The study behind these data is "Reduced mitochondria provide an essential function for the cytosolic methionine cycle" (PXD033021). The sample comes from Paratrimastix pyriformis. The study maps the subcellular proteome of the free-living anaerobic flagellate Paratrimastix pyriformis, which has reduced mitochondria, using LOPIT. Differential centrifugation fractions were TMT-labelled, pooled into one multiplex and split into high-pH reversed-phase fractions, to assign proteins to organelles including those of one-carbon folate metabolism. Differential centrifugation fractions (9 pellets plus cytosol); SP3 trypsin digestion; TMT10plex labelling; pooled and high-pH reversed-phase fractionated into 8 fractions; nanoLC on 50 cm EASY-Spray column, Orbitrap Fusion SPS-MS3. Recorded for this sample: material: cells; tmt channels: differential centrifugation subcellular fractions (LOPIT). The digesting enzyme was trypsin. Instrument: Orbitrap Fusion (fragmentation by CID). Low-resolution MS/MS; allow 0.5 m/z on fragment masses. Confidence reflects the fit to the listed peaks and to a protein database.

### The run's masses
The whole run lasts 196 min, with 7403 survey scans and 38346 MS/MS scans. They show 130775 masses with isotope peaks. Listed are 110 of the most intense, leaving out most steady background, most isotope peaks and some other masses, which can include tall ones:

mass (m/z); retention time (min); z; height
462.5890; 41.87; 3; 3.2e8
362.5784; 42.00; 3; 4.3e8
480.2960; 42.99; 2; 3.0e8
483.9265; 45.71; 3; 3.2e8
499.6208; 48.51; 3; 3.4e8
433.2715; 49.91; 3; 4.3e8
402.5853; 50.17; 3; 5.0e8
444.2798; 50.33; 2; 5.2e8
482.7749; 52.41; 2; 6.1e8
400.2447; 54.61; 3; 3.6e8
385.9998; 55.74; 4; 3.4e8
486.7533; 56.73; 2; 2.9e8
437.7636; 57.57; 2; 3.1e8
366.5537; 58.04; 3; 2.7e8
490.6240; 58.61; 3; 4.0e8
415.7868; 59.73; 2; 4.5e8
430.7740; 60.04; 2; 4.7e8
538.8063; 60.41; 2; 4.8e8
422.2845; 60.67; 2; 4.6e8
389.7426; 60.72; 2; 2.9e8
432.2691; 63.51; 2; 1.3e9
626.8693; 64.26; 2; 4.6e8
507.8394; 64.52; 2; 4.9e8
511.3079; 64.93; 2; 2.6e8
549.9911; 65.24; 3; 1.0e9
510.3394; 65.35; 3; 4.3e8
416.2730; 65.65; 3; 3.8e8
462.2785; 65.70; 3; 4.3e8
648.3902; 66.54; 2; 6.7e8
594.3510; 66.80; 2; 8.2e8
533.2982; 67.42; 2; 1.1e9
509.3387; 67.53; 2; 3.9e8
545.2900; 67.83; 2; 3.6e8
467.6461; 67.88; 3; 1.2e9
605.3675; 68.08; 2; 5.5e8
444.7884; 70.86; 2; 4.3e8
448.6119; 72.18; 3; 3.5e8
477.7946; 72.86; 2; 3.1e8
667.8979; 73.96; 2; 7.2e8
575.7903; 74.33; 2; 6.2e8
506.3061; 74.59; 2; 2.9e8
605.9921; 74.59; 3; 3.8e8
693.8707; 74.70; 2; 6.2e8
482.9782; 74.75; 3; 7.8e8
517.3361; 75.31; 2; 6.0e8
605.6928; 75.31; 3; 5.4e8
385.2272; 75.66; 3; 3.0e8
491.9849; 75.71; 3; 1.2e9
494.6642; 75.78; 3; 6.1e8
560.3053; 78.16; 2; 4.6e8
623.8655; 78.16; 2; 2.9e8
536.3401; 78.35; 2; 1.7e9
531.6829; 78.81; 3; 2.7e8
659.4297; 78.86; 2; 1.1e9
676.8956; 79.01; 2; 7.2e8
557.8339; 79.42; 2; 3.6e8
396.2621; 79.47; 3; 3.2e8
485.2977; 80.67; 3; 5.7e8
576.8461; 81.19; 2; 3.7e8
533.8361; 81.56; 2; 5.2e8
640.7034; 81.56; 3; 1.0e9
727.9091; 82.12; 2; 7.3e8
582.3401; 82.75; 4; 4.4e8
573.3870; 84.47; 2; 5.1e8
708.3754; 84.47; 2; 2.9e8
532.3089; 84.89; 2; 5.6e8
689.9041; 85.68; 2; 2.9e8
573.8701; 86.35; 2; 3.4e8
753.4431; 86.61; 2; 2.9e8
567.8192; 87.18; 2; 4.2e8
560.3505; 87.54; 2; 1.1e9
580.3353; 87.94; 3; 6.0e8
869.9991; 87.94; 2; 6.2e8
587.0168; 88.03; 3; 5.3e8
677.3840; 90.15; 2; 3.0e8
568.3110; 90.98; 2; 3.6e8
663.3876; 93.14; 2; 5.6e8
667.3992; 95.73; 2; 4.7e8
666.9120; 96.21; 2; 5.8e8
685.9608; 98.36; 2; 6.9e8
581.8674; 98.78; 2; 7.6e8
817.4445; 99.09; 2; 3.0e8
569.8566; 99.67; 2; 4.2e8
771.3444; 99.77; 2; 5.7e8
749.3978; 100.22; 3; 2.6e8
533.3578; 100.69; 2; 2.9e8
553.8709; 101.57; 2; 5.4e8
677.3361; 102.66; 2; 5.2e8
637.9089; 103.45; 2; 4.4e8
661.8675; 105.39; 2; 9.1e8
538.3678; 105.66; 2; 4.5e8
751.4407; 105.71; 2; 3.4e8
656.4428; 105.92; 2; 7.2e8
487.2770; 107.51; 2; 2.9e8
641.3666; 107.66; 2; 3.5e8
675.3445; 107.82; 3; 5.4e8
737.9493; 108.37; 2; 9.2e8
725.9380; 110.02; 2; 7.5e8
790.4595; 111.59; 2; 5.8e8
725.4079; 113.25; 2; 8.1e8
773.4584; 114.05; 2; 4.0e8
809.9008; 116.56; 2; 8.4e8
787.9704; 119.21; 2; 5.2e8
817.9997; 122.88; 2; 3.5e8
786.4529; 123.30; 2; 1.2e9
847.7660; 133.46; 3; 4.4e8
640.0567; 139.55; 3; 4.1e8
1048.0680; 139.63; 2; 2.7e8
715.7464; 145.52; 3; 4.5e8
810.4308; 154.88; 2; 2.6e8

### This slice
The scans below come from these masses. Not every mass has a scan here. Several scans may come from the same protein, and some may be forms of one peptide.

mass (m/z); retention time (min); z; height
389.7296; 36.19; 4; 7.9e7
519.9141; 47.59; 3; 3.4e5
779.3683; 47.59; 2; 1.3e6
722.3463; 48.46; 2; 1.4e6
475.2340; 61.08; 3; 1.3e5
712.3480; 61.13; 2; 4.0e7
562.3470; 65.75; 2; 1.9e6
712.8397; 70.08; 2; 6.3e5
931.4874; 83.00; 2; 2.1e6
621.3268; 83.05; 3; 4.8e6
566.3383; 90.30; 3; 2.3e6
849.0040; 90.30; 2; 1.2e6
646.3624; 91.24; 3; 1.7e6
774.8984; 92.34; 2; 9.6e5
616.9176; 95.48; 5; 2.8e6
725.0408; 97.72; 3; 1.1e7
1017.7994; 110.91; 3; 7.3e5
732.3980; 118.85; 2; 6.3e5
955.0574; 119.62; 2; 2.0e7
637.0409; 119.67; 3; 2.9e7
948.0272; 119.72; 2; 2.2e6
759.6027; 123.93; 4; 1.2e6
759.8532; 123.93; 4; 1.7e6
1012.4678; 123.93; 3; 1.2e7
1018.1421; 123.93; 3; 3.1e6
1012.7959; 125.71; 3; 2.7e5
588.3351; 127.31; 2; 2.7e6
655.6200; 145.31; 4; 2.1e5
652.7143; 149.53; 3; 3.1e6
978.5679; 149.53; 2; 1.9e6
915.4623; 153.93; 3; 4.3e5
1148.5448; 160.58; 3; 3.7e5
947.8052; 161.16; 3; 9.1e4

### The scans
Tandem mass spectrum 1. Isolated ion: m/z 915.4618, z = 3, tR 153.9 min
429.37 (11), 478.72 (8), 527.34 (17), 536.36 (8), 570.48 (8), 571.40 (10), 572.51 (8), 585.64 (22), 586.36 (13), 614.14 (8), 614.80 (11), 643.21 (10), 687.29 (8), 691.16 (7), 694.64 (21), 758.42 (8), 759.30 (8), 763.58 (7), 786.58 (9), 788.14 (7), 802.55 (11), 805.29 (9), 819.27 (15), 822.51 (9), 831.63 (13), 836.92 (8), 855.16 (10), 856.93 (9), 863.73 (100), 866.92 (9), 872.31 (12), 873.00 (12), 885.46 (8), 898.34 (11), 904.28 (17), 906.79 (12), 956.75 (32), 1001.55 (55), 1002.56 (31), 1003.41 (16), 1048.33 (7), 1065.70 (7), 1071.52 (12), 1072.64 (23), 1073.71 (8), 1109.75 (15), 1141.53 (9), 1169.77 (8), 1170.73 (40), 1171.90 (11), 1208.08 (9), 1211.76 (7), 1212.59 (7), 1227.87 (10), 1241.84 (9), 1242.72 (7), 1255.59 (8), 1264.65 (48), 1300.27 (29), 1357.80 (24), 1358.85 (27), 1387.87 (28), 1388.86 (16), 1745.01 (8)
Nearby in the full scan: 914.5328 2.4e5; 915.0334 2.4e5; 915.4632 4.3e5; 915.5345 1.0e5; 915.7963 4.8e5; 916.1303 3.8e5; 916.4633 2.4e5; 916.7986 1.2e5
Candidate peptides: {"(+229.16)-QDGIDVVDVGC(+57.02)PSTAPVDYPVIAQ": "confident, 99%"}
Matched peaks: [(429.37, "b6++"), (527.34, "y5"), (536.36, "b8++"), (694.64, "b11++"), (758.42, "b5"), (786.58, "b13++"), (836.92, "b14++"), (863.73, "b15-H2O++"), (956.75, "b7"), (1001.55, "y9"), (1002.56, "y9 M+1"), (1071.52, "b8"), (1072.64, "y10"), (1073.71, "y10 M+1"), (1109.75, "b19++"), (1170.73, "b9"), (1171.90, "b9 M+1"), (1208.08, "b21++"), (1357.80, "y13"), (1387.87, "b11"), (1388.86, "b11 M+1")]

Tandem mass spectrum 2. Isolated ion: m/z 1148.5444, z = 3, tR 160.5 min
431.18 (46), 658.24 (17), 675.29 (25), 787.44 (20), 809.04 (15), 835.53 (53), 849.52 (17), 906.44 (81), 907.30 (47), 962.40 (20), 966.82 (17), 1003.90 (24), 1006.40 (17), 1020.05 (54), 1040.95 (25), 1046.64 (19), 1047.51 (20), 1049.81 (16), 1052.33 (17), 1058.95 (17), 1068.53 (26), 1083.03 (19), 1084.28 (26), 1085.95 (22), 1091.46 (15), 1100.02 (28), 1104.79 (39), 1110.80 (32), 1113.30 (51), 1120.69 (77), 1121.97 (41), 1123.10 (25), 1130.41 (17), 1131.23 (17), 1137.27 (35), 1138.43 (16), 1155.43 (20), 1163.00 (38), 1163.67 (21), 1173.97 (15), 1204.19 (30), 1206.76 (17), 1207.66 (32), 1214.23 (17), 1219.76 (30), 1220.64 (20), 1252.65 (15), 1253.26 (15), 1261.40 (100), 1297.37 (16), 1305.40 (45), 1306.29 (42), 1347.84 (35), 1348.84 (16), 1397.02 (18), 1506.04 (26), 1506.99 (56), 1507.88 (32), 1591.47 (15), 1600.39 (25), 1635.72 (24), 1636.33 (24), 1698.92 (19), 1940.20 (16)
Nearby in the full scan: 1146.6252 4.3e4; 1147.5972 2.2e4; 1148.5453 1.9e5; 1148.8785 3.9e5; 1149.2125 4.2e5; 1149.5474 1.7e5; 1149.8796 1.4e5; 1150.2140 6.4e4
Candidate peptides: {"(+229.16)-WQNQM(+15.99)LC(+57.02)FNDDIQGTGAVTLAC(+57.02)LMNAAR": "probable, 90%"}
Matched peaks: [(431.18, "y4"), (835.53, "y7"), (849.52, "b11++"), (906.44, "y8"), (907.30, "y8 M+1"), (1046.64, "b6"), (1068.53, "b16-H2O++"), (1110.80, "y21-H2O++"), (1113.30, "b17++"), (1120.69, "y10"), (1163.00, "b18++"), (1204.19, "b19-H2O++"), (1206.76, "b7"), (1219.76, "y11"), (1220.64, "y11 M+1"), (1305.40, "b21++"), (1347.84, "y13"), (1348.84, "y13 M+1"), (1506.04, "y27-H2O++ or y15"), (1635.72, "b27++")]

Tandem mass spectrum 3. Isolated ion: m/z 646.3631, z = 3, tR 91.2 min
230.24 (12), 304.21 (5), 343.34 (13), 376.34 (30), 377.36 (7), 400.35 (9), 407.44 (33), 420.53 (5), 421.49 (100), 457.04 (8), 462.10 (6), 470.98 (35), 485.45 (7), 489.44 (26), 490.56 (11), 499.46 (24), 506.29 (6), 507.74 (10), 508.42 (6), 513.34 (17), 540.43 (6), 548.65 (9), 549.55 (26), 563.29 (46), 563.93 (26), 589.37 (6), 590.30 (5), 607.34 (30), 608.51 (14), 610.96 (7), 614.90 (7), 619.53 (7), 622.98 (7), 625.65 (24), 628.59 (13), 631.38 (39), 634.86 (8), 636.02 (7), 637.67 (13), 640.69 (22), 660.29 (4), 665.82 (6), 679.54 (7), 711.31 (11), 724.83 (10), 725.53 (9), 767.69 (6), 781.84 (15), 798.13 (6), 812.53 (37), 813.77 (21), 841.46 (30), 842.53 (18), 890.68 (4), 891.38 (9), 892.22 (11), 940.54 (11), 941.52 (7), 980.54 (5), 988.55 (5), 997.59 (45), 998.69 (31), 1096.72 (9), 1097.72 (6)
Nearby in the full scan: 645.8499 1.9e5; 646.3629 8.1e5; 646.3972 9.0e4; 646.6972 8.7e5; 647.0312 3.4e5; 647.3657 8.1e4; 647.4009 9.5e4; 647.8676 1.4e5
Candidate peptides: {"(+229.16)-IYTPHVGQYC(+57.02)LK(+229.16)": "confident, 99%"}
Matched peaks: [(343.34, "b1"), (376.34, "y1"), (377.36, "y1 M+1"), (421.49, "b5++"), (470.98, "b6++"), (489.44, "y2"), (490.56, "y2 M+1"), (499.46, "y6++ or b7++"), (506.29, "b2"), (563.29, "b8++"), (589.37, "b3-H2O"), (607.34, "b3"), (608.51, "b3 M+1"), (631.38, "y3-H2O"), (640.69, "precursor-H2O+++"), (665.82, "y9++"), (724.83, "b10++"), (781.84, "b11++"), (798.13, "y11++"), (812.53, "y4"), (841.46, "b5"), (842.53, "b5 M+1"), (940.54, "y5"), (941.52, "y5 M+1"), (980.54, "y6-NH3"), (997.59, "y6 or b7"), (1096.72, "y7"), (1097.72, "y7 M+1")]

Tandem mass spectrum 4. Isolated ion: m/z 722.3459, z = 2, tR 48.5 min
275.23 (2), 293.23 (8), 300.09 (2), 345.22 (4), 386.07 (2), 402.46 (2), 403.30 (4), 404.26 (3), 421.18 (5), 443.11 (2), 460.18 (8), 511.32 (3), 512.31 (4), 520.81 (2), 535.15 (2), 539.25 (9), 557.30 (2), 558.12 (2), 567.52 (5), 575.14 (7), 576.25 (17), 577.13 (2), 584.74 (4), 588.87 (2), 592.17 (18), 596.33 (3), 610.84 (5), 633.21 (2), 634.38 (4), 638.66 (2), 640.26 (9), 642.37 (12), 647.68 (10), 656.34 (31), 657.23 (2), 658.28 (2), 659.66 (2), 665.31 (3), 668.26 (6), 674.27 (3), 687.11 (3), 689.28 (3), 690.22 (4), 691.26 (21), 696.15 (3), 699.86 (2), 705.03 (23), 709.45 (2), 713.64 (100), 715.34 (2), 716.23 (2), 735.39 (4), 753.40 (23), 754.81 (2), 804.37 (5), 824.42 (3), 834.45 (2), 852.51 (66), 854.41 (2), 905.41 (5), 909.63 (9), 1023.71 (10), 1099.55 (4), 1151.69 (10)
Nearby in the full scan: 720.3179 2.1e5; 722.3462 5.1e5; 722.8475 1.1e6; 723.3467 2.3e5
Candidate peptides: {"(+229.16)-DGHTLVGNQC(+57.02)N": "confident, 99%"}
Matched peaks: [(293.23, "y2"), (345.22, "b1"), (421.18, "y3"), (511.32, "a3"), (535.15, "y4"), (539.25, "b3"), (575.14, "y5-NH3"), (576.25, "b9++"), (592.17, "y5"), (640.26, "b4"), (656.34, "b10++"), (674.27, "y6-NH3"), (691.26, "y6"), (713.64, "precursor-H2O++"), (735.39, "b5-H2O"), (753.40, "b5"), (804.37, "y7"), (834.45, "b6-H2O"), (852.51, "b6"), (905.41, "y8"), (909.63, "b7"), (1023.71, "b8"), (1099.55, "y10"), (1151.69, "b9")]

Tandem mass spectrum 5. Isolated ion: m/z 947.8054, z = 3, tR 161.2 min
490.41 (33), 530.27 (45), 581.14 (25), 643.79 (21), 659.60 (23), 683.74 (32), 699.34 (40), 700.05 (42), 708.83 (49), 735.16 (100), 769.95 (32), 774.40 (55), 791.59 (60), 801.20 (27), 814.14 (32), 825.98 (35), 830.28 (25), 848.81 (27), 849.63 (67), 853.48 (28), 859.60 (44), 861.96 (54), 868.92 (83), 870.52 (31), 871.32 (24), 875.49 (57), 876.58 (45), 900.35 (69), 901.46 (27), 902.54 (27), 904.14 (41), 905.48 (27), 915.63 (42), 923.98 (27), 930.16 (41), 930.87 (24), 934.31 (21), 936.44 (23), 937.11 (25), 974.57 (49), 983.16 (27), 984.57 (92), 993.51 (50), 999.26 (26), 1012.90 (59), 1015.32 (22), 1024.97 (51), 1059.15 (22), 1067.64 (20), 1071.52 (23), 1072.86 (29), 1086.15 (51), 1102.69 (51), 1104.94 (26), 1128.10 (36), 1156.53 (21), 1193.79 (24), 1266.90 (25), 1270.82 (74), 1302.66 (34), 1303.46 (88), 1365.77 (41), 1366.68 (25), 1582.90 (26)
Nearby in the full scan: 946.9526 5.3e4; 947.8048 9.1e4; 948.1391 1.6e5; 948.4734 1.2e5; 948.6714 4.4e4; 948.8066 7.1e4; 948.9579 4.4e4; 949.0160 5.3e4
Candidate peptides: {"(+229.16)-VTDN(+0.98)MLYAAGMALSAQVTDEQVQR": "likely, 80%"}
Matched peaks: [(530.27, "y4"), (659.60, "y5"), (735.16, "b12++"), (774.40, "y6"), (791.59, "b13++ or b5"), (825.98, "b14-H2O++"), (870.52, "b15++"), (875.49, "y7"), (974.57, "y8"), (1067.64, "b7"), (1102.69, "y9"), (1156.53, "b20++ or y10-NH3"), (1266.90, "b10")]

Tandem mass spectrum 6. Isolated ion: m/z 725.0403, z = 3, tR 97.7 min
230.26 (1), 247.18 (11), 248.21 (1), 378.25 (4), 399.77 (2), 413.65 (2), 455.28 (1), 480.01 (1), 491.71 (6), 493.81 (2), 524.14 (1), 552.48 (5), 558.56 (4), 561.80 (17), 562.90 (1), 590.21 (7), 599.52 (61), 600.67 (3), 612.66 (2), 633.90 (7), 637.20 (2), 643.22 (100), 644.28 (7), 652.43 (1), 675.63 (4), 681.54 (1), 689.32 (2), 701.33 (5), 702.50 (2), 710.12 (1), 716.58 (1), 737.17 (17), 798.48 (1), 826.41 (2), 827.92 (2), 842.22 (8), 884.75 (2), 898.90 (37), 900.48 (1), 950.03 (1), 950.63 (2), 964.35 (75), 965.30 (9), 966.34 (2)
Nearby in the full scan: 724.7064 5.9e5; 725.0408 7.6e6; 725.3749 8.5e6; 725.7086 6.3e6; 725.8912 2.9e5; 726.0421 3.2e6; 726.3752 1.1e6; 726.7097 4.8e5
Candidate peptides: {"(+229.16)-EVC(+57.02)AHC(+57.02)EK(+229.16)PLIMPM": "confident, 99%"}
Matched peaks: [(247.18, "y2"), (378.25, "y3"), (491.71, "b8+++"), (558.56, "b7++"), (561.80, "b10+++"), (590.21, "a3"), (599.52, "b11+++"), (643.22, "b12+++"), (675.63, "b13+++"), (689.32, "b4"), (701.33, "y6"), (702.50, "y6 M+1"), (737.17, "b8++"), (826.41, "b5"), (842.22, "b10++"), (898.90, "b11++"), (964.35, "b12++")]

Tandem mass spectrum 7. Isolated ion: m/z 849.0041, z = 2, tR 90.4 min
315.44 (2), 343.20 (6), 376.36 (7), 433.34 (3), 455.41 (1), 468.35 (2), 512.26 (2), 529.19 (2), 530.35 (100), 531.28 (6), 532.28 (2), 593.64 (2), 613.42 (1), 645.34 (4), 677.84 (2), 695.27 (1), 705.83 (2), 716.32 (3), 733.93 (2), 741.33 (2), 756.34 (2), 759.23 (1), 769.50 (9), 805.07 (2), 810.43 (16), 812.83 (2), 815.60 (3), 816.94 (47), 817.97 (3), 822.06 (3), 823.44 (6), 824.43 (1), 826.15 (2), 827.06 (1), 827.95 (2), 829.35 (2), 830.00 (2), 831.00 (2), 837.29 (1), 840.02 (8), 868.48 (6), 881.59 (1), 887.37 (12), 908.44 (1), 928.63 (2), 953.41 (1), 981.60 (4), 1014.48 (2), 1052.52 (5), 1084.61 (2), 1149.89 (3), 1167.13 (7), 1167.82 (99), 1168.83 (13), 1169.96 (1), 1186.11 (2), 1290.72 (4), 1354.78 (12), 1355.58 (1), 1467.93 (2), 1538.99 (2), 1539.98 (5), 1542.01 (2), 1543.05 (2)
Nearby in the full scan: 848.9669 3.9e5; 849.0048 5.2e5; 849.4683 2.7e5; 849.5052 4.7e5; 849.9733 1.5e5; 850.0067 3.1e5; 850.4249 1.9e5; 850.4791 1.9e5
Candidate peptides: {"(+229.16)-GPAGTGVVLADPGK(+229.16)": "confident, 99%"}
Matched peaks: [(376.36, "y1"), (433.34, "y2"), (530.35, "y3"), (531.28, "y3 M+1"), (645.34, "y4"), (705.83, "y13++"), (716.32, "y5"), (769.50, "b7"), (840.02, "precursor-H2O++"), (868.48, "b8"), (928.63, "y7"), (981.60, "b9"), (1052.52, "b10"), (1084.61, "y9"), (1167.82, "b11"), (1168.83, "b11 M+1")]

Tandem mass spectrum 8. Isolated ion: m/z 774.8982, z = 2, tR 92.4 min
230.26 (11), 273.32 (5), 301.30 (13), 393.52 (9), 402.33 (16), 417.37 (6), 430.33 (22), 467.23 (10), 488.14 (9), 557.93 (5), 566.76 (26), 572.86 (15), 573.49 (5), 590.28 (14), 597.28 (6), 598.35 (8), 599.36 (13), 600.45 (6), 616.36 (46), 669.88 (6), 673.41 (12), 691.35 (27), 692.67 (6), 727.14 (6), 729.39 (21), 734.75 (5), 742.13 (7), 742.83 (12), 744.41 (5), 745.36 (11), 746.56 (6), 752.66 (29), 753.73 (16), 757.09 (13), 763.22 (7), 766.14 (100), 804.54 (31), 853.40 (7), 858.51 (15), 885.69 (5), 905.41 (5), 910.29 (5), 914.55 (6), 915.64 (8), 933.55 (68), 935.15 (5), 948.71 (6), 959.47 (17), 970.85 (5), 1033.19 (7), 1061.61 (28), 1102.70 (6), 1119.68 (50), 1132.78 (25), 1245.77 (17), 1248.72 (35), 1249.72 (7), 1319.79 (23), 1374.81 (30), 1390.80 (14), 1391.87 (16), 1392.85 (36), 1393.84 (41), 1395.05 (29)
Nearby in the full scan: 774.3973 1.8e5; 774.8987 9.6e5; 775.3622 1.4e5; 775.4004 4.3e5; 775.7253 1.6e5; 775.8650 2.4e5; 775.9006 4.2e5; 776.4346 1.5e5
Candidate peptides: {"(+229.16)-AEC(+57.02)TLEQALER": "confident, 99%"}
Matched peaks: [(273.32, "a1"), (301.30, "b1"), (402.33, "a2"), (417.37, "y3"), (430.33, "b2"), (590.28, "b3"), (598.35, "y5-H2O"), (599.36, "y5-NH3"), (600.45, "y5-NH3 M+1"), (616.36, "y5"), (673.41, "b4-H2O"), (691.35, "b4"), (745.36, "y6"), (766.14, "precursor-H2O++"), (804.54, "b5"), (858.51, "y7"), (915.64, "b6-H2O"), (933.55, "b6"), (959.47, "y8"), (1061.61, "b7"), (1102.70, "y9-NH3"), (1119.68, "y9"), (1132.78, "b8"), (1245.77, "b9"), (1248.72, "y10"), (1249.72, "y10 M+1"), (1374.81, "b10")]

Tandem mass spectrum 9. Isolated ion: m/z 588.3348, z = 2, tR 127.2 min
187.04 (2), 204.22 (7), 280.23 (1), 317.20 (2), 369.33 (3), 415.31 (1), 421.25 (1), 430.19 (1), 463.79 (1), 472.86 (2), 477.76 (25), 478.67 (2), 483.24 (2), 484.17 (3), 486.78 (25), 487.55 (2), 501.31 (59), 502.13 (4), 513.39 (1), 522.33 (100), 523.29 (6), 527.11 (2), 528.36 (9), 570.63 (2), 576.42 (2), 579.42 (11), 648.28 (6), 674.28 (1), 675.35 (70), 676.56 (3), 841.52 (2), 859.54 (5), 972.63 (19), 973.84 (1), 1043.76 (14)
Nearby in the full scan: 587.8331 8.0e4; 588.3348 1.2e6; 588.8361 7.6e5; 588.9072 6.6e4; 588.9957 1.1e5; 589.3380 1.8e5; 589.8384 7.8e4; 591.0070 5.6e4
Candidate peptides: {"(+229.16)-GQLFPSLAN": "confident, 99%"}
Matched peaks: [(204.22, "y2"), (317.20, "y3"), (415.31, "b2"), (483.24, "y5-H2O"), (484.17, "y5-NH3"), (501.31, "y5"), (502.13, "y5 M+1"), (528.36, "b3"), (579.42, "precursor-H2O++"), (648.28, "y6"), (675.35, "b4"), (841.52, "b6-H2O"), (859.54, "b6"), (972.63, "b7"), (1043.76, "b8")]

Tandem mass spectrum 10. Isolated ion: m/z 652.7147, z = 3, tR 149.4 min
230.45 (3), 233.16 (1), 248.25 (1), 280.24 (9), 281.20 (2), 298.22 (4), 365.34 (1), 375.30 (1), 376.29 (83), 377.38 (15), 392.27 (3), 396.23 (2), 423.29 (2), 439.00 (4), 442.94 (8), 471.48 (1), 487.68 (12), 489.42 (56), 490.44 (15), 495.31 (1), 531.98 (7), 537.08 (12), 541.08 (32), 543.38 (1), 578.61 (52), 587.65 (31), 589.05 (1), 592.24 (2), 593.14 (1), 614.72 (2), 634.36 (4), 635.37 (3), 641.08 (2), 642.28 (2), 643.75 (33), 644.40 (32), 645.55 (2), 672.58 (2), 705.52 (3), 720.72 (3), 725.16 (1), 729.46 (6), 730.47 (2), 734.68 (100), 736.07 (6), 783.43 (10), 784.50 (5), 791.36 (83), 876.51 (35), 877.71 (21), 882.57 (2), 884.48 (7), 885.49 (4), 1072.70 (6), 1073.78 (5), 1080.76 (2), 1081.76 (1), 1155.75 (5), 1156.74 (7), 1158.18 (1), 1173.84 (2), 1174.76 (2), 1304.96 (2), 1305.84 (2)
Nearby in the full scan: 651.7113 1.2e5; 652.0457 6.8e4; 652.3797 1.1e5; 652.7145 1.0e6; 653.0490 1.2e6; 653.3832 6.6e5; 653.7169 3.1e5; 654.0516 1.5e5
Candidate peptides: {"(+229.16)-VTIEGFPVTMYLK(+229.16)": "confident, 99%"}
Matched peaks: [(376.29, "y1"), (377.38, "y1 M+1"), (392.27, "y4++"), (439.00, "b6++"), (442.94, "y5++"), (487.68, "b7++"), (489.42, "y2"), (490.44, "y2 M+1"), (531.98, "y7-H2O++"), (537.08, "b8++"), (541.08, "y7++"), (543.38, "b3"), (578.61, "b9-H2O++"), (587.65, "b9++"), (643.75, "b10-H2O++"), (729.46, "b5"), (730.47, "b5 M+1"), (734.68, "b11++"), (783.43, "y4"), (784.50, "y4 M+1"), (791.36, "b12++"), (876.51, "b6"), (884.48, "y5"), (885.49, "y5 M+1"), (1072.70, "b8"), (1073.78, "b8 M+1"), (1080.76, "y7"), (1081.76, "y7 M+1"), (1155.75, "b9-H2O")]

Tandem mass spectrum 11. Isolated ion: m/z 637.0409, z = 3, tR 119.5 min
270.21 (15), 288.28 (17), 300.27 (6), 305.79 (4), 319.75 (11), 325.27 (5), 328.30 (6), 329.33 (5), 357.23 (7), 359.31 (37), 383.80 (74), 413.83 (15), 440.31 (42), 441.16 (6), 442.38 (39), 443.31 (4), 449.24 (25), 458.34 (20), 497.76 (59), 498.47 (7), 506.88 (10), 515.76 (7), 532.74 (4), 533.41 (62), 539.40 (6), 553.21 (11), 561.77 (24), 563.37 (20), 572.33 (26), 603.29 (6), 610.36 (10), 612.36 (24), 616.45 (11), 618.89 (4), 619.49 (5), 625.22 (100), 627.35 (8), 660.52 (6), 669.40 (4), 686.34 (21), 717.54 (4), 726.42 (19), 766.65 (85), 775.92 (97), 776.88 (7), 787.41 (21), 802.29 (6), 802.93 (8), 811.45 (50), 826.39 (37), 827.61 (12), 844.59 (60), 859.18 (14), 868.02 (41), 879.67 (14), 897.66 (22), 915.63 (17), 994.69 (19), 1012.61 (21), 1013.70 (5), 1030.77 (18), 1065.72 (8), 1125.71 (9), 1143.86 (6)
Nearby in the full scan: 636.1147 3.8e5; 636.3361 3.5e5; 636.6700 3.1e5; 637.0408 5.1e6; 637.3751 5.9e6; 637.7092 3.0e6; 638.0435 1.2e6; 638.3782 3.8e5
Candidate peptides: {"(+229.16)-VLPVQIDAGTNNVALR": "confident, 99%"}
Matched peaks: [(270.21, "y2-H2O or b3++"), (288.28, "y2"), (359.31, "y3"), (413.83, "y8-H2O++"), (440.31, "y4-H2O or b6++"), (442.38, "b2"), (443.31, "b2 M+1"), (458.34, "y4 or y9++"), (506.88, "y10-H2O++"), (515.76, "y10++"), (533.41, "b8++"), (539.40, "b3"), (561.77, "b9++"), (563.37, "y11-H2O++"), (572.33, "y5 or y11++"), (612.36, "b10++"), (627.35, "y12-H2O++"), (660.52, "b11-H2O++"), (686.34, "y6 or y13++"), (717.54, "b12-H2O++"), (726.42, "b12++"), (766.65, "b5"), (775.92, "b13++"), (787.41, "y7"), (811.45, "b14++"), (844.59, "y8"), (859.18, "b15-H2O++"), (868.02, "b15++"), (879.67, "b6"), (915.63, "y9"), (994.69, "b7"), (1012.61, "y10-H2O"), (1013.70, "y10-H2O M+1"), (1030.77, "y10"), (1065.72, "b8"), (1143.86, "y11")]

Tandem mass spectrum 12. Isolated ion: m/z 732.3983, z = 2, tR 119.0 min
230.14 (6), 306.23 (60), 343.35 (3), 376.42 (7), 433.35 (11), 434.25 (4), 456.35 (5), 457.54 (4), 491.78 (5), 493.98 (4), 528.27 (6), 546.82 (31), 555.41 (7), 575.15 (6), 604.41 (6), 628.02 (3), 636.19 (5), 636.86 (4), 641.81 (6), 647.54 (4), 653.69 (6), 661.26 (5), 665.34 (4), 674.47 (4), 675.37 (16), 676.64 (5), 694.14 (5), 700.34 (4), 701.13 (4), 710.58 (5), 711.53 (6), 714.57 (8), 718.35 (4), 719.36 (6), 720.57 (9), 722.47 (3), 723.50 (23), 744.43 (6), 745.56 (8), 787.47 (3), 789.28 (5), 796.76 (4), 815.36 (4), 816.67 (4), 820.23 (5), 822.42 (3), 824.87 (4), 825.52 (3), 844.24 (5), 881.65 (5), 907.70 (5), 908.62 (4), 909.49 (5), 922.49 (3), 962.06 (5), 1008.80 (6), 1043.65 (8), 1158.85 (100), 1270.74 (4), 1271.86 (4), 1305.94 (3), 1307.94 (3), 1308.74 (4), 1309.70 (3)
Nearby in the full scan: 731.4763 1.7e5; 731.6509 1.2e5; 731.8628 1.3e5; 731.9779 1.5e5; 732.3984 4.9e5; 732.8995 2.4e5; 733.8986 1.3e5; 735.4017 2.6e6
Relative to scan 9, the neutral mass is about 288.13 Da heavier. The peaks in common include scan 9's b3, b4 and b8. Moved by the same mass: scan 9's y5 to 789.28 (y7 here).
Candidate peptides: {"(+229.16)-GQLFPSLAN(+0.98)MR": "probable, 95%"}
Matched peaks: [(306.23, "y2"), (528.27, "b3"), (647.54, "a4"), (674.47, "y6-H2O"), (675.37, "b4"), (723.50, "precursor-H2O++"), (789.28, "y7"), (1043.65, "b8"), (1158.85, "b9")]

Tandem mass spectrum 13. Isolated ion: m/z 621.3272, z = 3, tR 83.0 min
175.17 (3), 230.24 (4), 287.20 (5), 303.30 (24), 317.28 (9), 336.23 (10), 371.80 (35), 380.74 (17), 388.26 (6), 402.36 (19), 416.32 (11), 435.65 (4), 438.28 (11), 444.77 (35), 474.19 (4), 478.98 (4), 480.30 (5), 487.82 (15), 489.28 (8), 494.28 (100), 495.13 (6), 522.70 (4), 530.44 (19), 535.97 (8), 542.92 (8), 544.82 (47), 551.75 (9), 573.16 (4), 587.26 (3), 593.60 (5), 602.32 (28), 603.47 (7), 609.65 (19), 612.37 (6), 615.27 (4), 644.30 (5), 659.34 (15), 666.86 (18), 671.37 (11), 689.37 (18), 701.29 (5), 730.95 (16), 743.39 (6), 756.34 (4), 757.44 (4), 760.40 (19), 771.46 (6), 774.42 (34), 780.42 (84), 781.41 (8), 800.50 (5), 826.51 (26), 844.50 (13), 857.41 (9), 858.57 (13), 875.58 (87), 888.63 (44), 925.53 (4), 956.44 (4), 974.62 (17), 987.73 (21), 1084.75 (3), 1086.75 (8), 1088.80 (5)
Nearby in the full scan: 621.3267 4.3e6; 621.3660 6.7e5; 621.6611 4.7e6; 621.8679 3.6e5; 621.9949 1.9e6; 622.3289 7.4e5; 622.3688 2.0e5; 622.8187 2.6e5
Candidate peptides: {"(+229.16)-GMALSAQVTDEQVQR": "confident, 99%"}
Matched peaks: [(175.17, "y1"), (287.20, "b1"), (303.30, "y2"), (402.36, "y3"), (438.28, "y7++"), (444.77, "b7++"), (487.82, "y8++"), (489.28, "b3"), (494.28, "b8++"), (530.44, "y4"), (535.97, "b9-H2O++"), (542.92, "y9-H2O++"), (544.82, "b9++"), (551.75, "y9++"), (593.60, "b10-H2O++"), (602.32, "b4 or b10++"), (659.34, "y5"), (666.86, "b11++"), (671.37, "b5-H2O"), (689.37, "b5"), (730.95, "b12++"), (757.44, "y6-NH3"), (760.40, "b6"), (771.46, "b13-H2O++"), (774.42, "y6"), (780.42, "b13++"), (844.50, "b14++"), (858.57, "y7-NH3"), (875.58, "y7"), (888.63, "b7"), (974.62, "y8"), (987.73, "b8"), (1088.80, "b9")]

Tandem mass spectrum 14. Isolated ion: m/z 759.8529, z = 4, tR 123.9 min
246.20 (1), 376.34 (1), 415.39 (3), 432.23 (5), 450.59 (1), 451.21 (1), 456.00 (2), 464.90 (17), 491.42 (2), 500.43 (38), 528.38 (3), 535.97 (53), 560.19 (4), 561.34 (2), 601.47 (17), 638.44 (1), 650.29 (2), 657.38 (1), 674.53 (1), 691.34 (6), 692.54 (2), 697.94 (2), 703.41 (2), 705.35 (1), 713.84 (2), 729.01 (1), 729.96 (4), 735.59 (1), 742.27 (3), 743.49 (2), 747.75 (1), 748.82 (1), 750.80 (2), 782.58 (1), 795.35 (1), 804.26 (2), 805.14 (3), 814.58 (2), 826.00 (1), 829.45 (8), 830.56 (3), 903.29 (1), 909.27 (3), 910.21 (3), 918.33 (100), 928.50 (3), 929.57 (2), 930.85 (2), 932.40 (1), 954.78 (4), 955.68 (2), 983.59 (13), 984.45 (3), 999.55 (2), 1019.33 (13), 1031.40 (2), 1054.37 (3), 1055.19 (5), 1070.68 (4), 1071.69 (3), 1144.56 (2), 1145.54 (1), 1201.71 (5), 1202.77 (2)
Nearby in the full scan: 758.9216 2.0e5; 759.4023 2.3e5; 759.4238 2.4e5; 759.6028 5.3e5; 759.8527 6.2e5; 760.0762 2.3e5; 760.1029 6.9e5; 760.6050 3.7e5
Candidate peptides: {"(+229.16)-QAVEDGVAAMPEGC(+57.02)TNDEQLMQWAR via the M+1 peak": "probable, 95%"}
Matched peaks: [(432.23, "y3"), (464.90, "b7++"), (500.43, "a3"), (528.38, "b3"), (535.97, "b9++"), (560.19, "y4"), (561.34, "y4 M+1"), (601.47, "b10++"), (691.34, "y5"), (805.14, "y13++"), (829.45, "b6"), (830.56, "b6 M+1"), (918.33, "y15++"), (928.50, "b7"), (929.57, "b7 M+1"), (983.59, "y16++"), (999.55, "b8"), (1019.33, "y17++"), (1054.37, "y18++"), (1070.68, "b9"), (1071.69, "b9 M+1"), (1201.71, "b10"), (1202.77, "b10 M+1")]

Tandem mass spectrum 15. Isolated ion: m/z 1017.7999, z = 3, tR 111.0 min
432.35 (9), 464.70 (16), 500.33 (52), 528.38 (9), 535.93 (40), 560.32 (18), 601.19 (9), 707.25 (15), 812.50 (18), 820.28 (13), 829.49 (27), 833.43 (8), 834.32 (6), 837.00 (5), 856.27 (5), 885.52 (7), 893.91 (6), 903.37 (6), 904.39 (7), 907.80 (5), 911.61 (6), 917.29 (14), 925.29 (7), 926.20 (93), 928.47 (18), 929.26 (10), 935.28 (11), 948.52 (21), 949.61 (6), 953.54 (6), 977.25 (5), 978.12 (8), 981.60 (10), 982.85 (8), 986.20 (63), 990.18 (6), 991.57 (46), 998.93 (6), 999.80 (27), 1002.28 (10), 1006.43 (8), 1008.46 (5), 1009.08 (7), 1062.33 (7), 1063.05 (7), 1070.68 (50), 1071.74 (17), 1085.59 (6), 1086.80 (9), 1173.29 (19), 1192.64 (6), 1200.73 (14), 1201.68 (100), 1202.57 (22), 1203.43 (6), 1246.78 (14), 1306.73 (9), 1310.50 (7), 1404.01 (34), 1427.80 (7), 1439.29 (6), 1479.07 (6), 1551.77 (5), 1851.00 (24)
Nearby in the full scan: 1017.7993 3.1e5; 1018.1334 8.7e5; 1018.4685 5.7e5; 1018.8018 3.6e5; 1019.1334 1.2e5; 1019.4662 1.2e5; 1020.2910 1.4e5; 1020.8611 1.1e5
Candidate peptides: {"(+229.16)-QAVEDGVAAMPEGC(+57.02)TNDEQLM(+15.99)QWAR": "confident, 99%"}
Matched peaks: [(432.35, "y3"), (500.33, "a3"), (528.38, "b3"), (535.93, "b9++"), (560.32, "y4"), (707.25, "y5"), (812.50, "b6-NH3"), (820.28, "y6"), (829.49, "b6"), (911.61, "b7-NH3"), (917.29, "y15-H2O++ or y15-NH3++"), (926.20, "y15++"), (928.47, "b7"), (948.52, "y7"), (949.61, "y7 M+1"), (981.60, "b8-H2O"), (991.57, "y16++"), (999.80, "b8"), (1070.68, "b9"), (1071.74, "b9 M+1"), (1173.29, "b20++"), (1192.64, "y9"), (1201.68, "b10"), (1202.57, "b10 M+1"), (1246.78, "b21++"), (1306.73, "y10"), (1310.50, "b22++"), (1404.01, "b23++"), (1427.80, "b12"), (1439.29, "b24++"), (1851.00, "y15")]

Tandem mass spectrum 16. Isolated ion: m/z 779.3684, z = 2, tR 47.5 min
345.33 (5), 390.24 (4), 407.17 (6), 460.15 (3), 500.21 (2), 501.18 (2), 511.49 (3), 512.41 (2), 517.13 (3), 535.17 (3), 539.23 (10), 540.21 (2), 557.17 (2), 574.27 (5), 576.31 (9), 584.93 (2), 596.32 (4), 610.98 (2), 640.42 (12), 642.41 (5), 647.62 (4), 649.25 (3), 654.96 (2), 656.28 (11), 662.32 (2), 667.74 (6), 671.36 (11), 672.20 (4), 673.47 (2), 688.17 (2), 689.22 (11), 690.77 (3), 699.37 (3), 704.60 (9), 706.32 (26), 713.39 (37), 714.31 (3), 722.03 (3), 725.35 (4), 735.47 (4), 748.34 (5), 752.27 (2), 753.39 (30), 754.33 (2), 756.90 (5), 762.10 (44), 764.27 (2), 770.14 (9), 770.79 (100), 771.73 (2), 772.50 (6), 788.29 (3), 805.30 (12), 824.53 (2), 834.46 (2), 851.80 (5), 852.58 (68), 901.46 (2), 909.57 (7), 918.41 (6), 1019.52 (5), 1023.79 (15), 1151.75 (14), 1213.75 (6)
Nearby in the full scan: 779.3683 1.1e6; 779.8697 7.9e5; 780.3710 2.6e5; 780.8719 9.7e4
Relative to scan 4, the neutral mass is about 114.04 Da heavier. The peaks in common include scan 4's b4, b5, b6, b7, b8, b9, b9++ and b10++. Moved by the same mass: that scan's y2 to 407.17 (y3 here), y3 to 535.17 (y4 here), y4 to 649.25 (y5 here), y5 to 706.32 (y6 here), y6 to 805.30 (y7 here).
Candidate peptides: {"(+229.16)-DGHTLVGNQC(+57.02)NN": "confident, 99%"}
Matched peaks: [(345.33, "b1"), (390.24, "y3-NH3"), (407.17, "y3"), (511.49, "a3"), (535.17, "y4"), (539.23, "b3"), (540.21, "b3 M+1"), (576.31, "b9++"), (640.42, "b4"), (649.25, "y5"), (656.28, "b10++"), (689.22, "y6-NH3"), (704.60, "b11-H2O++"), (706.32, "y6"), (713.39, "b11++"), (725.35, "a5"), (735.47, "b5-H2O"), (753.39, "b5"), (754.33, "b5 M+1"), (770.79, "precursor-H2O++"), (788.29, "y7-NH3"), (805.30, "y7"), (834.46, "b6-H2O"), (852.58, "b6"), (909.57, "b7"), (918.41, "y8"), (1019.52, "y9"), (1023.79, "b8"), (1151.75, "b9"), (1213.75, "y11")]

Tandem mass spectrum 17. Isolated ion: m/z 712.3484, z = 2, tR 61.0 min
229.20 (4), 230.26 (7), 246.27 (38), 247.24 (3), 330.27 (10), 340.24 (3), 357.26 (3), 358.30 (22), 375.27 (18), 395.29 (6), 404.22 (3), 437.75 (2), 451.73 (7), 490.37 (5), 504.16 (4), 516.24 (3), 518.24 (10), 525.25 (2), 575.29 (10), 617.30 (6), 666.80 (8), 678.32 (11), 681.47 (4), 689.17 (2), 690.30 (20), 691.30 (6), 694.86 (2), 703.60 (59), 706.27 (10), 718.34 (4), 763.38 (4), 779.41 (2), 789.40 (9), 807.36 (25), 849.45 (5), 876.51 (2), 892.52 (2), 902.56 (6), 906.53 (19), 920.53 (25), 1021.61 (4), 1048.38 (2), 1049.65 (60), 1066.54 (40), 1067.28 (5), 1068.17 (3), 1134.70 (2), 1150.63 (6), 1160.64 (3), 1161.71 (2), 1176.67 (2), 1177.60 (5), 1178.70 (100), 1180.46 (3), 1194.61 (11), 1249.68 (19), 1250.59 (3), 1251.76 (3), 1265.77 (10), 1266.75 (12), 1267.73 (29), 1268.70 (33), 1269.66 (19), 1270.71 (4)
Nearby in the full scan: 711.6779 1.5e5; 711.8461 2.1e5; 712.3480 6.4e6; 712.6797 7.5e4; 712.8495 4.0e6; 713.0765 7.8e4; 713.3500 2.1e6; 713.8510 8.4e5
Candidate peptides: {"(+229.16)-QC(+57.02)GMTLEEAR": "confident, 99%"}
Matched peaks: [(229.20, "y2-NH3"), (246.27, "y2"), (330.27, "a1"), (357.26, "y3-H2O"), (358.30, "b1"), (375.27, "y3"), (490.37, "a2"), (504.16, "y4"), (518.24, "b2"), (575.29, "b3"), (617.30, "y5"), (678.32, "a4"), (703.60, "precursor-H2O++"), (706.27, "b4"), (718.34, "y6"), (779.41, "a5"), (789.40, "b5-H2O"), (807.36, "b5"), (849.45, "y7"), (892.52, "a6"), (902.56, "b6-H2O"), (906.53, "y8"), (920.53, "b6"), (1021.61, "a7"), (1048.38, "y9-H2O"), (1049.65, "b7"), (1066.54, "y9"), (1150.63, "a8"), (1160.64, "b8-H2O"), (1178.70, "b8"), (1249.68, "b9"), (1250.59, "b9 M+1")]

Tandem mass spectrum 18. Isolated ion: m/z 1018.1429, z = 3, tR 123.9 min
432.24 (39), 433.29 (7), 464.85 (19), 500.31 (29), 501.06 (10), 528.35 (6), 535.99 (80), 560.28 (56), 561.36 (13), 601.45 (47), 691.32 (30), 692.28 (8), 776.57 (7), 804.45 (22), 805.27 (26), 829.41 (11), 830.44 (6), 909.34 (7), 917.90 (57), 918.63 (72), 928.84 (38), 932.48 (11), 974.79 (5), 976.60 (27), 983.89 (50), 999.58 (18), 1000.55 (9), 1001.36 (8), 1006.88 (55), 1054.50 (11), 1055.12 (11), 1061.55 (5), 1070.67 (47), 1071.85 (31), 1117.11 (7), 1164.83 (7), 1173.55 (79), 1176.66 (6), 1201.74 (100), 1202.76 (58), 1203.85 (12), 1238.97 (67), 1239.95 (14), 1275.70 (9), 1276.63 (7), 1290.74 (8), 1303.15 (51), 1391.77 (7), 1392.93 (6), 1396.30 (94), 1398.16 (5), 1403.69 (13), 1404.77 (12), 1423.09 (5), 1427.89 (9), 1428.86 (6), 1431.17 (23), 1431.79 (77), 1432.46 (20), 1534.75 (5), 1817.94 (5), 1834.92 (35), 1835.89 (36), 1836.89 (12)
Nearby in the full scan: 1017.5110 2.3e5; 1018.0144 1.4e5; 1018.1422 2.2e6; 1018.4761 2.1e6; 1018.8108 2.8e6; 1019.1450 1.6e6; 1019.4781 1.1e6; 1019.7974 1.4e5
Candidate peptides: {"(+229.16)-QAVEDGVAAM(+15.99)PEGC(+57.02)TNDEQLMQWAR via the M+1 peak": "probable, 90%"}
Matched peaks: [(432.24, "y3"), (433.29, "y3 M+1"), (464.85, "b7++"), (500.31, "a3 or b8++"), (528.35, "b3"), (535.99, "b9++"), (560.28, "y4"), (561.36, "y4 M+1"), (691.32, "y5"), (692.28, "y5 M+1"), (776.57, "y12++"), (804.45, "y6"), (805.27, "y13++"), (829.41, "b6"), (830.44, "b6 M+1"), (917.90, "y15++"), (932.48, "y7"), (999.58, "b8"), (1000.55, "b8 M+1"), (1061.55, "y8"), (1070.67, "b9"), (1071.85, "b9 M+1"), (1176.66, "y9"), (1290.74, "y10"), (1391.77, "y11"), (1392.93, "y11 M+1"), (1403.69, "b23++"), (1534.75, "y12-NH3"), (1817.94, "y15-NH3"), (1834.92, "y15"), (1835.89, "y15 M+1")]

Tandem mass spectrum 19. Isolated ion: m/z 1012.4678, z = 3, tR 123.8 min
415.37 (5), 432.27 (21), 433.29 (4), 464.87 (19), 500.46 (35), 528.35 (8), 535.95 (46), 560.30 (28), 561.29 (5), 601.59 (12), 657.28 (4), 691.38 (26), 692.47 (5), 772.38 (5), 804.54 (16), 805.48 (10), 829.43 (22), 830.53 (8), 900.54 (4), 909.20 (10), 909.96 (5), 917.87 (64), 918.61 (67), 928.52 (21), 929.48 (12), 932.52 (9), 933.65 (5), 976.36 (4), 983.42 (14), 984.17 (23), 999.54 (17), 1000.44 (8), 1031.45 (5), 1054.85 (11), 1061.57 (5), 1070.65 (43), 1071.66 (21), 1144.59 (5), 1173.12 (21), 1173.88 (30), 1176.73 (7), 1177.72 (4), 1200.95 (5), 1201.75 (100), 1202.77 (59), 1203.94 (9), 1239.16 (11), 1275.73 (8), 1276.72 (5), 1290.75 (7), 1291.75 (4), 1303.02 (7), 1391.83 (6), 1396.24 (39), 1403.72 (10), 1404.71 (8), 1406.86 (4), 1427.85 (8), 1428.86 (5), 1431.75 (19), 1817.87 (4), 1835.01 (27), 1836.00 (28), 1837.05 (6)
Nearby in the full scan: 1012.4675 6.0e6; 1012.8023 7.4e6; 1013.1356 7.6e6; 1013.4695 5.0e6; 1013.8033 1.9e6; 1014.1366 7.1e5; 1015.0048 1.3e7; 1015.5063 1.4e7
Relative to scan 15, this peptide measures about 16.00 Da lighter. Recurring here: scan 15's b8, b9, b9++, b10, b12, b20++, y3 and y4. Shifted by that mass: that scan's y5 to 691.38, y6 to 804.54, y7 to 932.52, y9 to 1176.73, y10 to 1290.75.
Candidate peptides: {"(+229.16)-QAVEDGVAAMPEGC(+57.02)TNDEQLMQWAR": "confident, 99%"}
Matched peaks: [(432.27, "y3"), (433.29, "y3 M+1"), (464.87, "b7++"), (500.46, "a3"), (528.35, "b3"), (535.95, "b9++"), (560.30, "y4"), (561.29, "y4 M+1"), (601.59, "b10++"), (657.28, "b4"), (691.38, "y5"), (692.47, "y5 M+1"), (772.38, "b5"), (804.54, "y6"), (805.48, "y6 M+1"), (829.43, "b6"), (830.53, "b6 M+1"), (900.54, "a7"), (917.87, "y15++"), (928.52, "b7"), (929.48, "b7 M+1"), (932.52, "y7"), (933.65, "y7 M+1"), (983.42, "y16++"), (999.54, "b8"), (1000.44, "b8 M+1"), (1054.85, "y18++"), (1061.57, "y8"), (1070.65, "b9"), (1071.66, "b9 M+1"), (1173.12, "b20++"), (1176.73, "y9"), (1177.72, "y9 M+1"), (1201.75, "b10"), (1202.77, "b10 M+1"), (1290.75, "y10"), (1291.75, "y10 M+1"), (1391.83, "y11"), (1427.85, "b12"), (1428.86, "b12 M+1"), (1817.87, "y15-NH3")]

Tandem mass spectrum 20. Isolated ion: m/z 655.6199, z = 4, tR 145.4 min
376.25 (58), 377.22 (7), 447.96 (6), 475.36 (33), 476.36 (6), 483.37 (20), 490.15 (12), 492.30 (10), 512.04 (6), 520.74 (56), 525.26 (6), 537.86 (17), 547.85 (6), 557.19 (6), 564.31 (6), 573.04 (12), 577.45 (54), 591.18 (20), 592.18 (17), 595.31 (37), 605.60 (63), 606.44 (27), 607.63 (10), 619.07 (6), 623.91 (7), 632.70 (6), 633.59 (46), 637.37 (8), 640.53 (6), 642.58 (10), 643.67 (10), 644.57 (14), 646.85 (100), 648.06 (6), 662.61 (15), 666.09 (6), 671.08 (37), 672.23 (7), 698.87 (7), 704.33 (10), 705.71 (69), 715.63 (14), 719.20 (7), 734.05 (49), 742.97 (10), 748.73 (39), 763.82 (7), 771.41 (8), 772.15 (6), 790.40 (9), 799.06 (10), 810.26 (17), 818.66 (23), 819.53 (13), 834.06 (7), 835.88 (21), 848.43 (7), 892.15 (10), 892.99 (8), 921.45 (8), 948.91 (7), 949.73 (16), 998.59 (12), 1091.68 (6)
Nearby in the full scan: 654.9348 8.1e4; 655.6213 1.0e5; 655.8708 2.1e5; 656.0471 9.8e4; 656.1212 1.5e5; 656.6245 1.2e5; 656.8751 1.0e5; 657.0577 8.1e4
Candidate peptides: {"(+229.16)-VVIVGAGSAGLGISDAVC(+57.02)SAMVK(+229.16)": "confident, 99%"}
Matched peaks: [(376.25, "y1"), (377.22, "y1 M+1"), (475.36, "y2"), (476.36, "y2 M+1"), (547.85, "y8++"), (577.45, "b11++"), (605.60, "y9++ or b12++"), (640.53, "b4"), (662.61, "b13++"), (705.71, "y11++ or b14++"), (734.05, "y12++"), (790.40, "y13++"), (799.06, "b16++"), (998.59, "b20-H2O++")]

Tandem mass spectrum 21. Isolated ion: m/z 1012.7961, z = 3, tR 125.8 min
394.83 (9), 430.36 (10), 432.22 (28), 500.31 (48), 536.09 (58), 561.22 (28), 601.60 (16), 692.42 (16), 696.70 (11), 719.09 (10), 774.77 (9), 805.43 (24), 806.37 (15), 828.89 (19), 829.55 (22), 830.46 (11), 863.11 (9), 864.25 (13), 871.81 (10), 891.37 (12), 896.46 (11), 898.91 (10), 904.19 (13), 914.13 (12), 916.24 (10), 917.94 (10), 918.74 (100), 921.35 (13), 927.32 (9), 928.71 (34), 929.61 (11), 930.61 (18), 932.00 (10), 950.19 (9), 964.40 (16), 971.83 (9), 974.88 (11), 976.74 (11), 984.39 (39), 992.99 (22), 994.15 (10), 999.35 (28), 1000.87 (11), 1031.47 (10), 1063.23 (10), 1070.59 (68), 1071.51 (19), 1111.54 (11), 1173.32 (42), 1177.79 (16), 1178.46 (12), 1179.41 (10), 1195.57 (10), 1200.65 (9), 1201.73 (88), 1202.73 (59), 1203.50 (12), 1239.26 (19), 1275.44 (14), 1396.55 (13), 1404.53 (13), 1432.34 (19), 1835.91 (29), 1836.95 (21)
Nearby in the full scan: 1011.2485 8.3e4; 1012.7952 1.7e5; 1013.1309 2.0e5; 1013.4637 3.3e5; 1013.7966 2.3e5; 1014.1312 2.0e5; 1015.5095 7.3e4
Against scan 19, the neutral mass is about 0.98 Da heavier. The peaks in common include scan 19's b6, b7, b9, b9++, b10, b10++, b20++ and y3.
Candidate peptides: {"(+229.16)-QAVEDGVAAMPEGC(+57.02)TNDEQLMQ(+0.98)WAR": "probable, 85%"}
Matched peaks: [(432.22, "y3"), (500.31, "a3"), (536.09, "b9++"), (561.22, "y4"), (601.60, "b10++"), (692.42, "y5"), (805.43, "y6 or y13++"), (829.55, "b6"), (830.46, "b6 M+1"), (918.74, "y15++"), (928.71, "b7"), (929.61, "b7 M+1"), (930.61, "b16++"), (984.39, "y16++"), (1070.59, "b9"), (1071.51, "b9 M+1"), (1173.32, "b20++"), (1177.79, "y9"), (1201.73, "b10"), (1202.73, "b10 M+1"), (1396.55, "b23++"), (1835.91, "y15"), (1836.95, "y15 M+1")]

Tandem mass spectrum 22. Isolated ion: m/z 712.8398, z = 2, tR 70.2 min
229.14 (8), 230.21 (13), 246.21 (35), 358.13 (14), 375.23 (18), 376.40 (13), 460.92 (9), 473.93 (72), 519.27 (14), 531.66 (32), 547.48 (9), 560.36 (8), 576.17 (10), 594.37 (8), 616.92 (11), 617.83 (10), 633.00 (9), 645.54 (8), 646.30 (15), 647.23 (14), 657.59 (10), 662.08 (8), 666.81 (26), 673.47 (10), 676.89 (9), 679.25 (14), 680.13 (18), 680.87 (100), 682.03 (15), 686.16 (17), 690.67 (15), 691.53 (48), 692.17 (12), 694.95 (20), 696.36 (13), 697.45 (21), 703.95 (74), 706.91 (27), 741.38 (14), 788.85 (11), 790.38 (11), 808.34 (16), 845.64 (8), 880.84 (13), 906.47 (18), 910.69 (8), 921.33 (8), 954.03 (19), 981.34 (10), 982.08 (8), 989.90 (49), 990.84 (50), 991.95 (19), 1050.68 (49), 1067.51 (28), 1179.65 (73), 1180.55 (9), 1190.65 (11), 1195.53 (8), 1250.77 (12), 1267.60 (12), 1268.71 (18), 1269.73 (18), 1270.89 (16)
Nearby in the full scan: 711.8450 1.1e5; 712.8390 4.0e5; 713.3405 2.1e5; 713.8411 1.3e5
Compared with scan 17, the neutral mass is about 0.98 Da heavier. Recurring here: scan 17's y2, y3 and y8.
Candidate peptides: {"(+229.16)-Q(+0.98)C(+57.02)GMTLEEAR": "confident, 98%"}
Matched peaks: [(229.14, "y2-NH3"), (246.21, "y2"), (375.23, "y3"), (519.27, "b2"), (576.17, "b3"), (679.25, "a4"), (703.95, "precursor-H2O++"), (790.38, "b5-H2O"), (808.34, "b5"), (906.47, "y8"), (921.33, "b6"), (1050.68, "b7"), (1179.65, "b8"), (1180.55, "b8 M+1")]

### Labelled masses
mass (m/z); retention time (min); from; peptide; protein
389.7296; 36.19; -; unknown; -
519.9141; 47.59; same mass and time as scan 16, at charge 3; (+229.16)-DGHTLVGNQC(+57.02)NN; Malic enzyme (A0ABQ8UD51)
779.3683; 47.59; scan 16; (+229.16)-DGHTLVGNQC(+57.02)NN; Malic enzyme (A0ABQ8UD51)
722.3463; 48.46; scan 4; (+229.16)-DGHTLVGNQC(+57.02)N; Malic enzyme (A0ABQ8UD51)
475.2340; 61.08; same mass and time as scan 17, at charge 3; (+229.16)-QC(+57.02)GMTLEEAR; Malic enzyme (A0ABQ8UD51)
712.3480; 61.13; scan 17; (+229.16)-QC(+57.02)GMTLEEAR; Malic enzyme (A0ABQ8UD51)
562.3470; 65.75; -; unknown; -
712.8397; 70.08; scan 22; (+229.16)-Q(+0.98)C(+57.02)GMTLEEAR; Malic enzyme (A0ABQ8UD51)
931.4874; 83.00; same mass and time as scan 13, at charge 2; (+229.16)-GMALSAQVTDEQVQR; Malic enzyme (A0ABQ8UD51)
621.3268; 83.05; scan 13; (+229.16)-GMALSAQVTDEQVQR; Malic enzyme (A0ABQ8UD51)
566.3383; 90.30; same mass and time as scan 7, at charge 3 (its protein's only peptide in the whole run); (+229.16)-GPAGTGVVLADPGK(+229.16); GTP-binding protein (A0ABQ8UQJ9) (rests on one peptide)
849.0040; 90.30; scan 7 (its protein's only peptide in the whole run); (+229.16)-GPAGTGVVLADPGK(+229.16); GTP-binding protein (A0ABQ8UQJ9) (rests on one peptide)
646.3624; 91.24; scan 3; (+229.16)-IYTPHVGQYC(+57.02)LK(+229.16); Malic enzyme (A0ABQ8UD51)
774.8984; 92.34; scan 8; (+229.16)-AEC(+57.02)TLEQALER; Malic enzyme (A0ABQ8UD51)
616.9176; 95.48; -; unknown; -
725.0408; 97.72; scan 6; (+229.16)-EVC(+57.02)AHC(+57.02)EK(+229.16)PLIMPM; Malic enzyme (A0ABQ8UD51)
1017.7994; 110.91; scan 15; (+229.16)-QAVEDGVAAMPEGC(+57.02)TNDEQLM(+15.99)QWAR; Malic enzyme (A0ABQ8UD51)
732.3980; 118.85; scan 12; (+229.16)-GQLFPSLAN(+0.98)MR; Malic enzyme (A0ABQ8UD51)
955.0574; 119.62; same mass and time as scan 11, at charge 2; (+229.16)-VLPVQIDAGTNNVALR; Malic enzyme (A0ABQ8UD51)
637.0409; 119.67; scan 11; (+229.16)-VLPVQIDAGTNNVALR; Malic enzyme (A0ABQ8UD51)
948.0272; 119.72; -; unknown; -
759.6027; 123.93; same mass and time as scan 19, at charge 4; (+229.16)-QAVEDGVAAMPEGC(+57.02)TNDEQLMQWAR; Malic enzyme (A0ABQ8UD51)
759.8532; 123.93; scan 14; (+229.16)-QAVEDGVAAMPEGC(+57.02)TNDEQLMQWAR via the M+1 peak; Malic enzyme (A0ABQ8UD51)
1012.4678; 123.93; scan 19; (+229.16)-QAVEDGVAAMPEGC(+57.02)TNDEQLMQWAR; Malic enzyme (A0ABQ8UD51)
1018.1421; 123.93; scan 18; (+229.16)-QAVEDGVAAM(+15.99)PEGC(+57.02)TNDEQLMQWAR via the M+1 peak; Malic enzyme (A0ABQ8UD51)
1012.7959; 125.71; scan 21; (+229.16)-QAVEDGVAAMPEGC(+57.02)TNDEQLMQ(+0.98)WAR; Malic enzyme (A0ABQ8UD51)
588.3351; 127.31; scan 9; (+229.16)-GQLFPSLAN; Malic enzyme (A0ABQ8UD51)
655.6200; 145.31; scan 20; (+229.16)-VVIVGAGSAGLGISDAVC(+57.02)SAMVK(+229.16); Malic enzyme (A0ABQ8UD51)
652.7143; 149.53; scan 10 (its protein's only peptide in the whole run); (+229.16)-VTIEGFPVTMYLK(+229.16); WS beta-transducin repeats protein (A0ABQ8UZB0) (rests on one peptide)
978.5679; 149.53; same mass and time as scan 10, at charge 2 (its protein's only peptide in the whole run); (+229.16)-VTIEGFPVTMYLK(+229.16); WS beta-transducin repeats protein (A0ABQ8UZB0) (rests on one peptide)
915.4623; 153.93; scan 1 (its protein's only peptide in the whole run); (+229.16)-QDGIDVVDVGC(+57.02)PSTAPVDYPVIAQ; Ribose 5-phosphate isomerase B (A0ABQ8UER4) (rests on one peptide)
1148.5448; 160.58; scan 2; (+229.16)-WQNQM(+15.99)LC(+57.02)FNDDIQGTGAVTLAC(+57.02)LMNAAR; Malic enzyme (A0ABQ8UD51)
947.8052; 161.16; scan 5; (+229.16)-VTDN(+0.98)MLYAAGMALSAQVTDEQVQR (uncertain); Malic enzyme (A0ABQ8UD51), if the peptide is right

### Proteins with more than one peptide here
- Scans 2, 3, 4, 6, 8, 9, 11, 12, 13, 14, 15, 16, 17, 18, 19, 20, 21 and 22: 13 peptides of Malic enzyme (PAPYR_8487, A0ABQ8UD51). These scans cover residues 33-44, 120-135, 190-217, 229-261, 327-340, 347-357, 376-387, 415-440 and 453-477 of its 487 residues. Scan 5 may belong here too.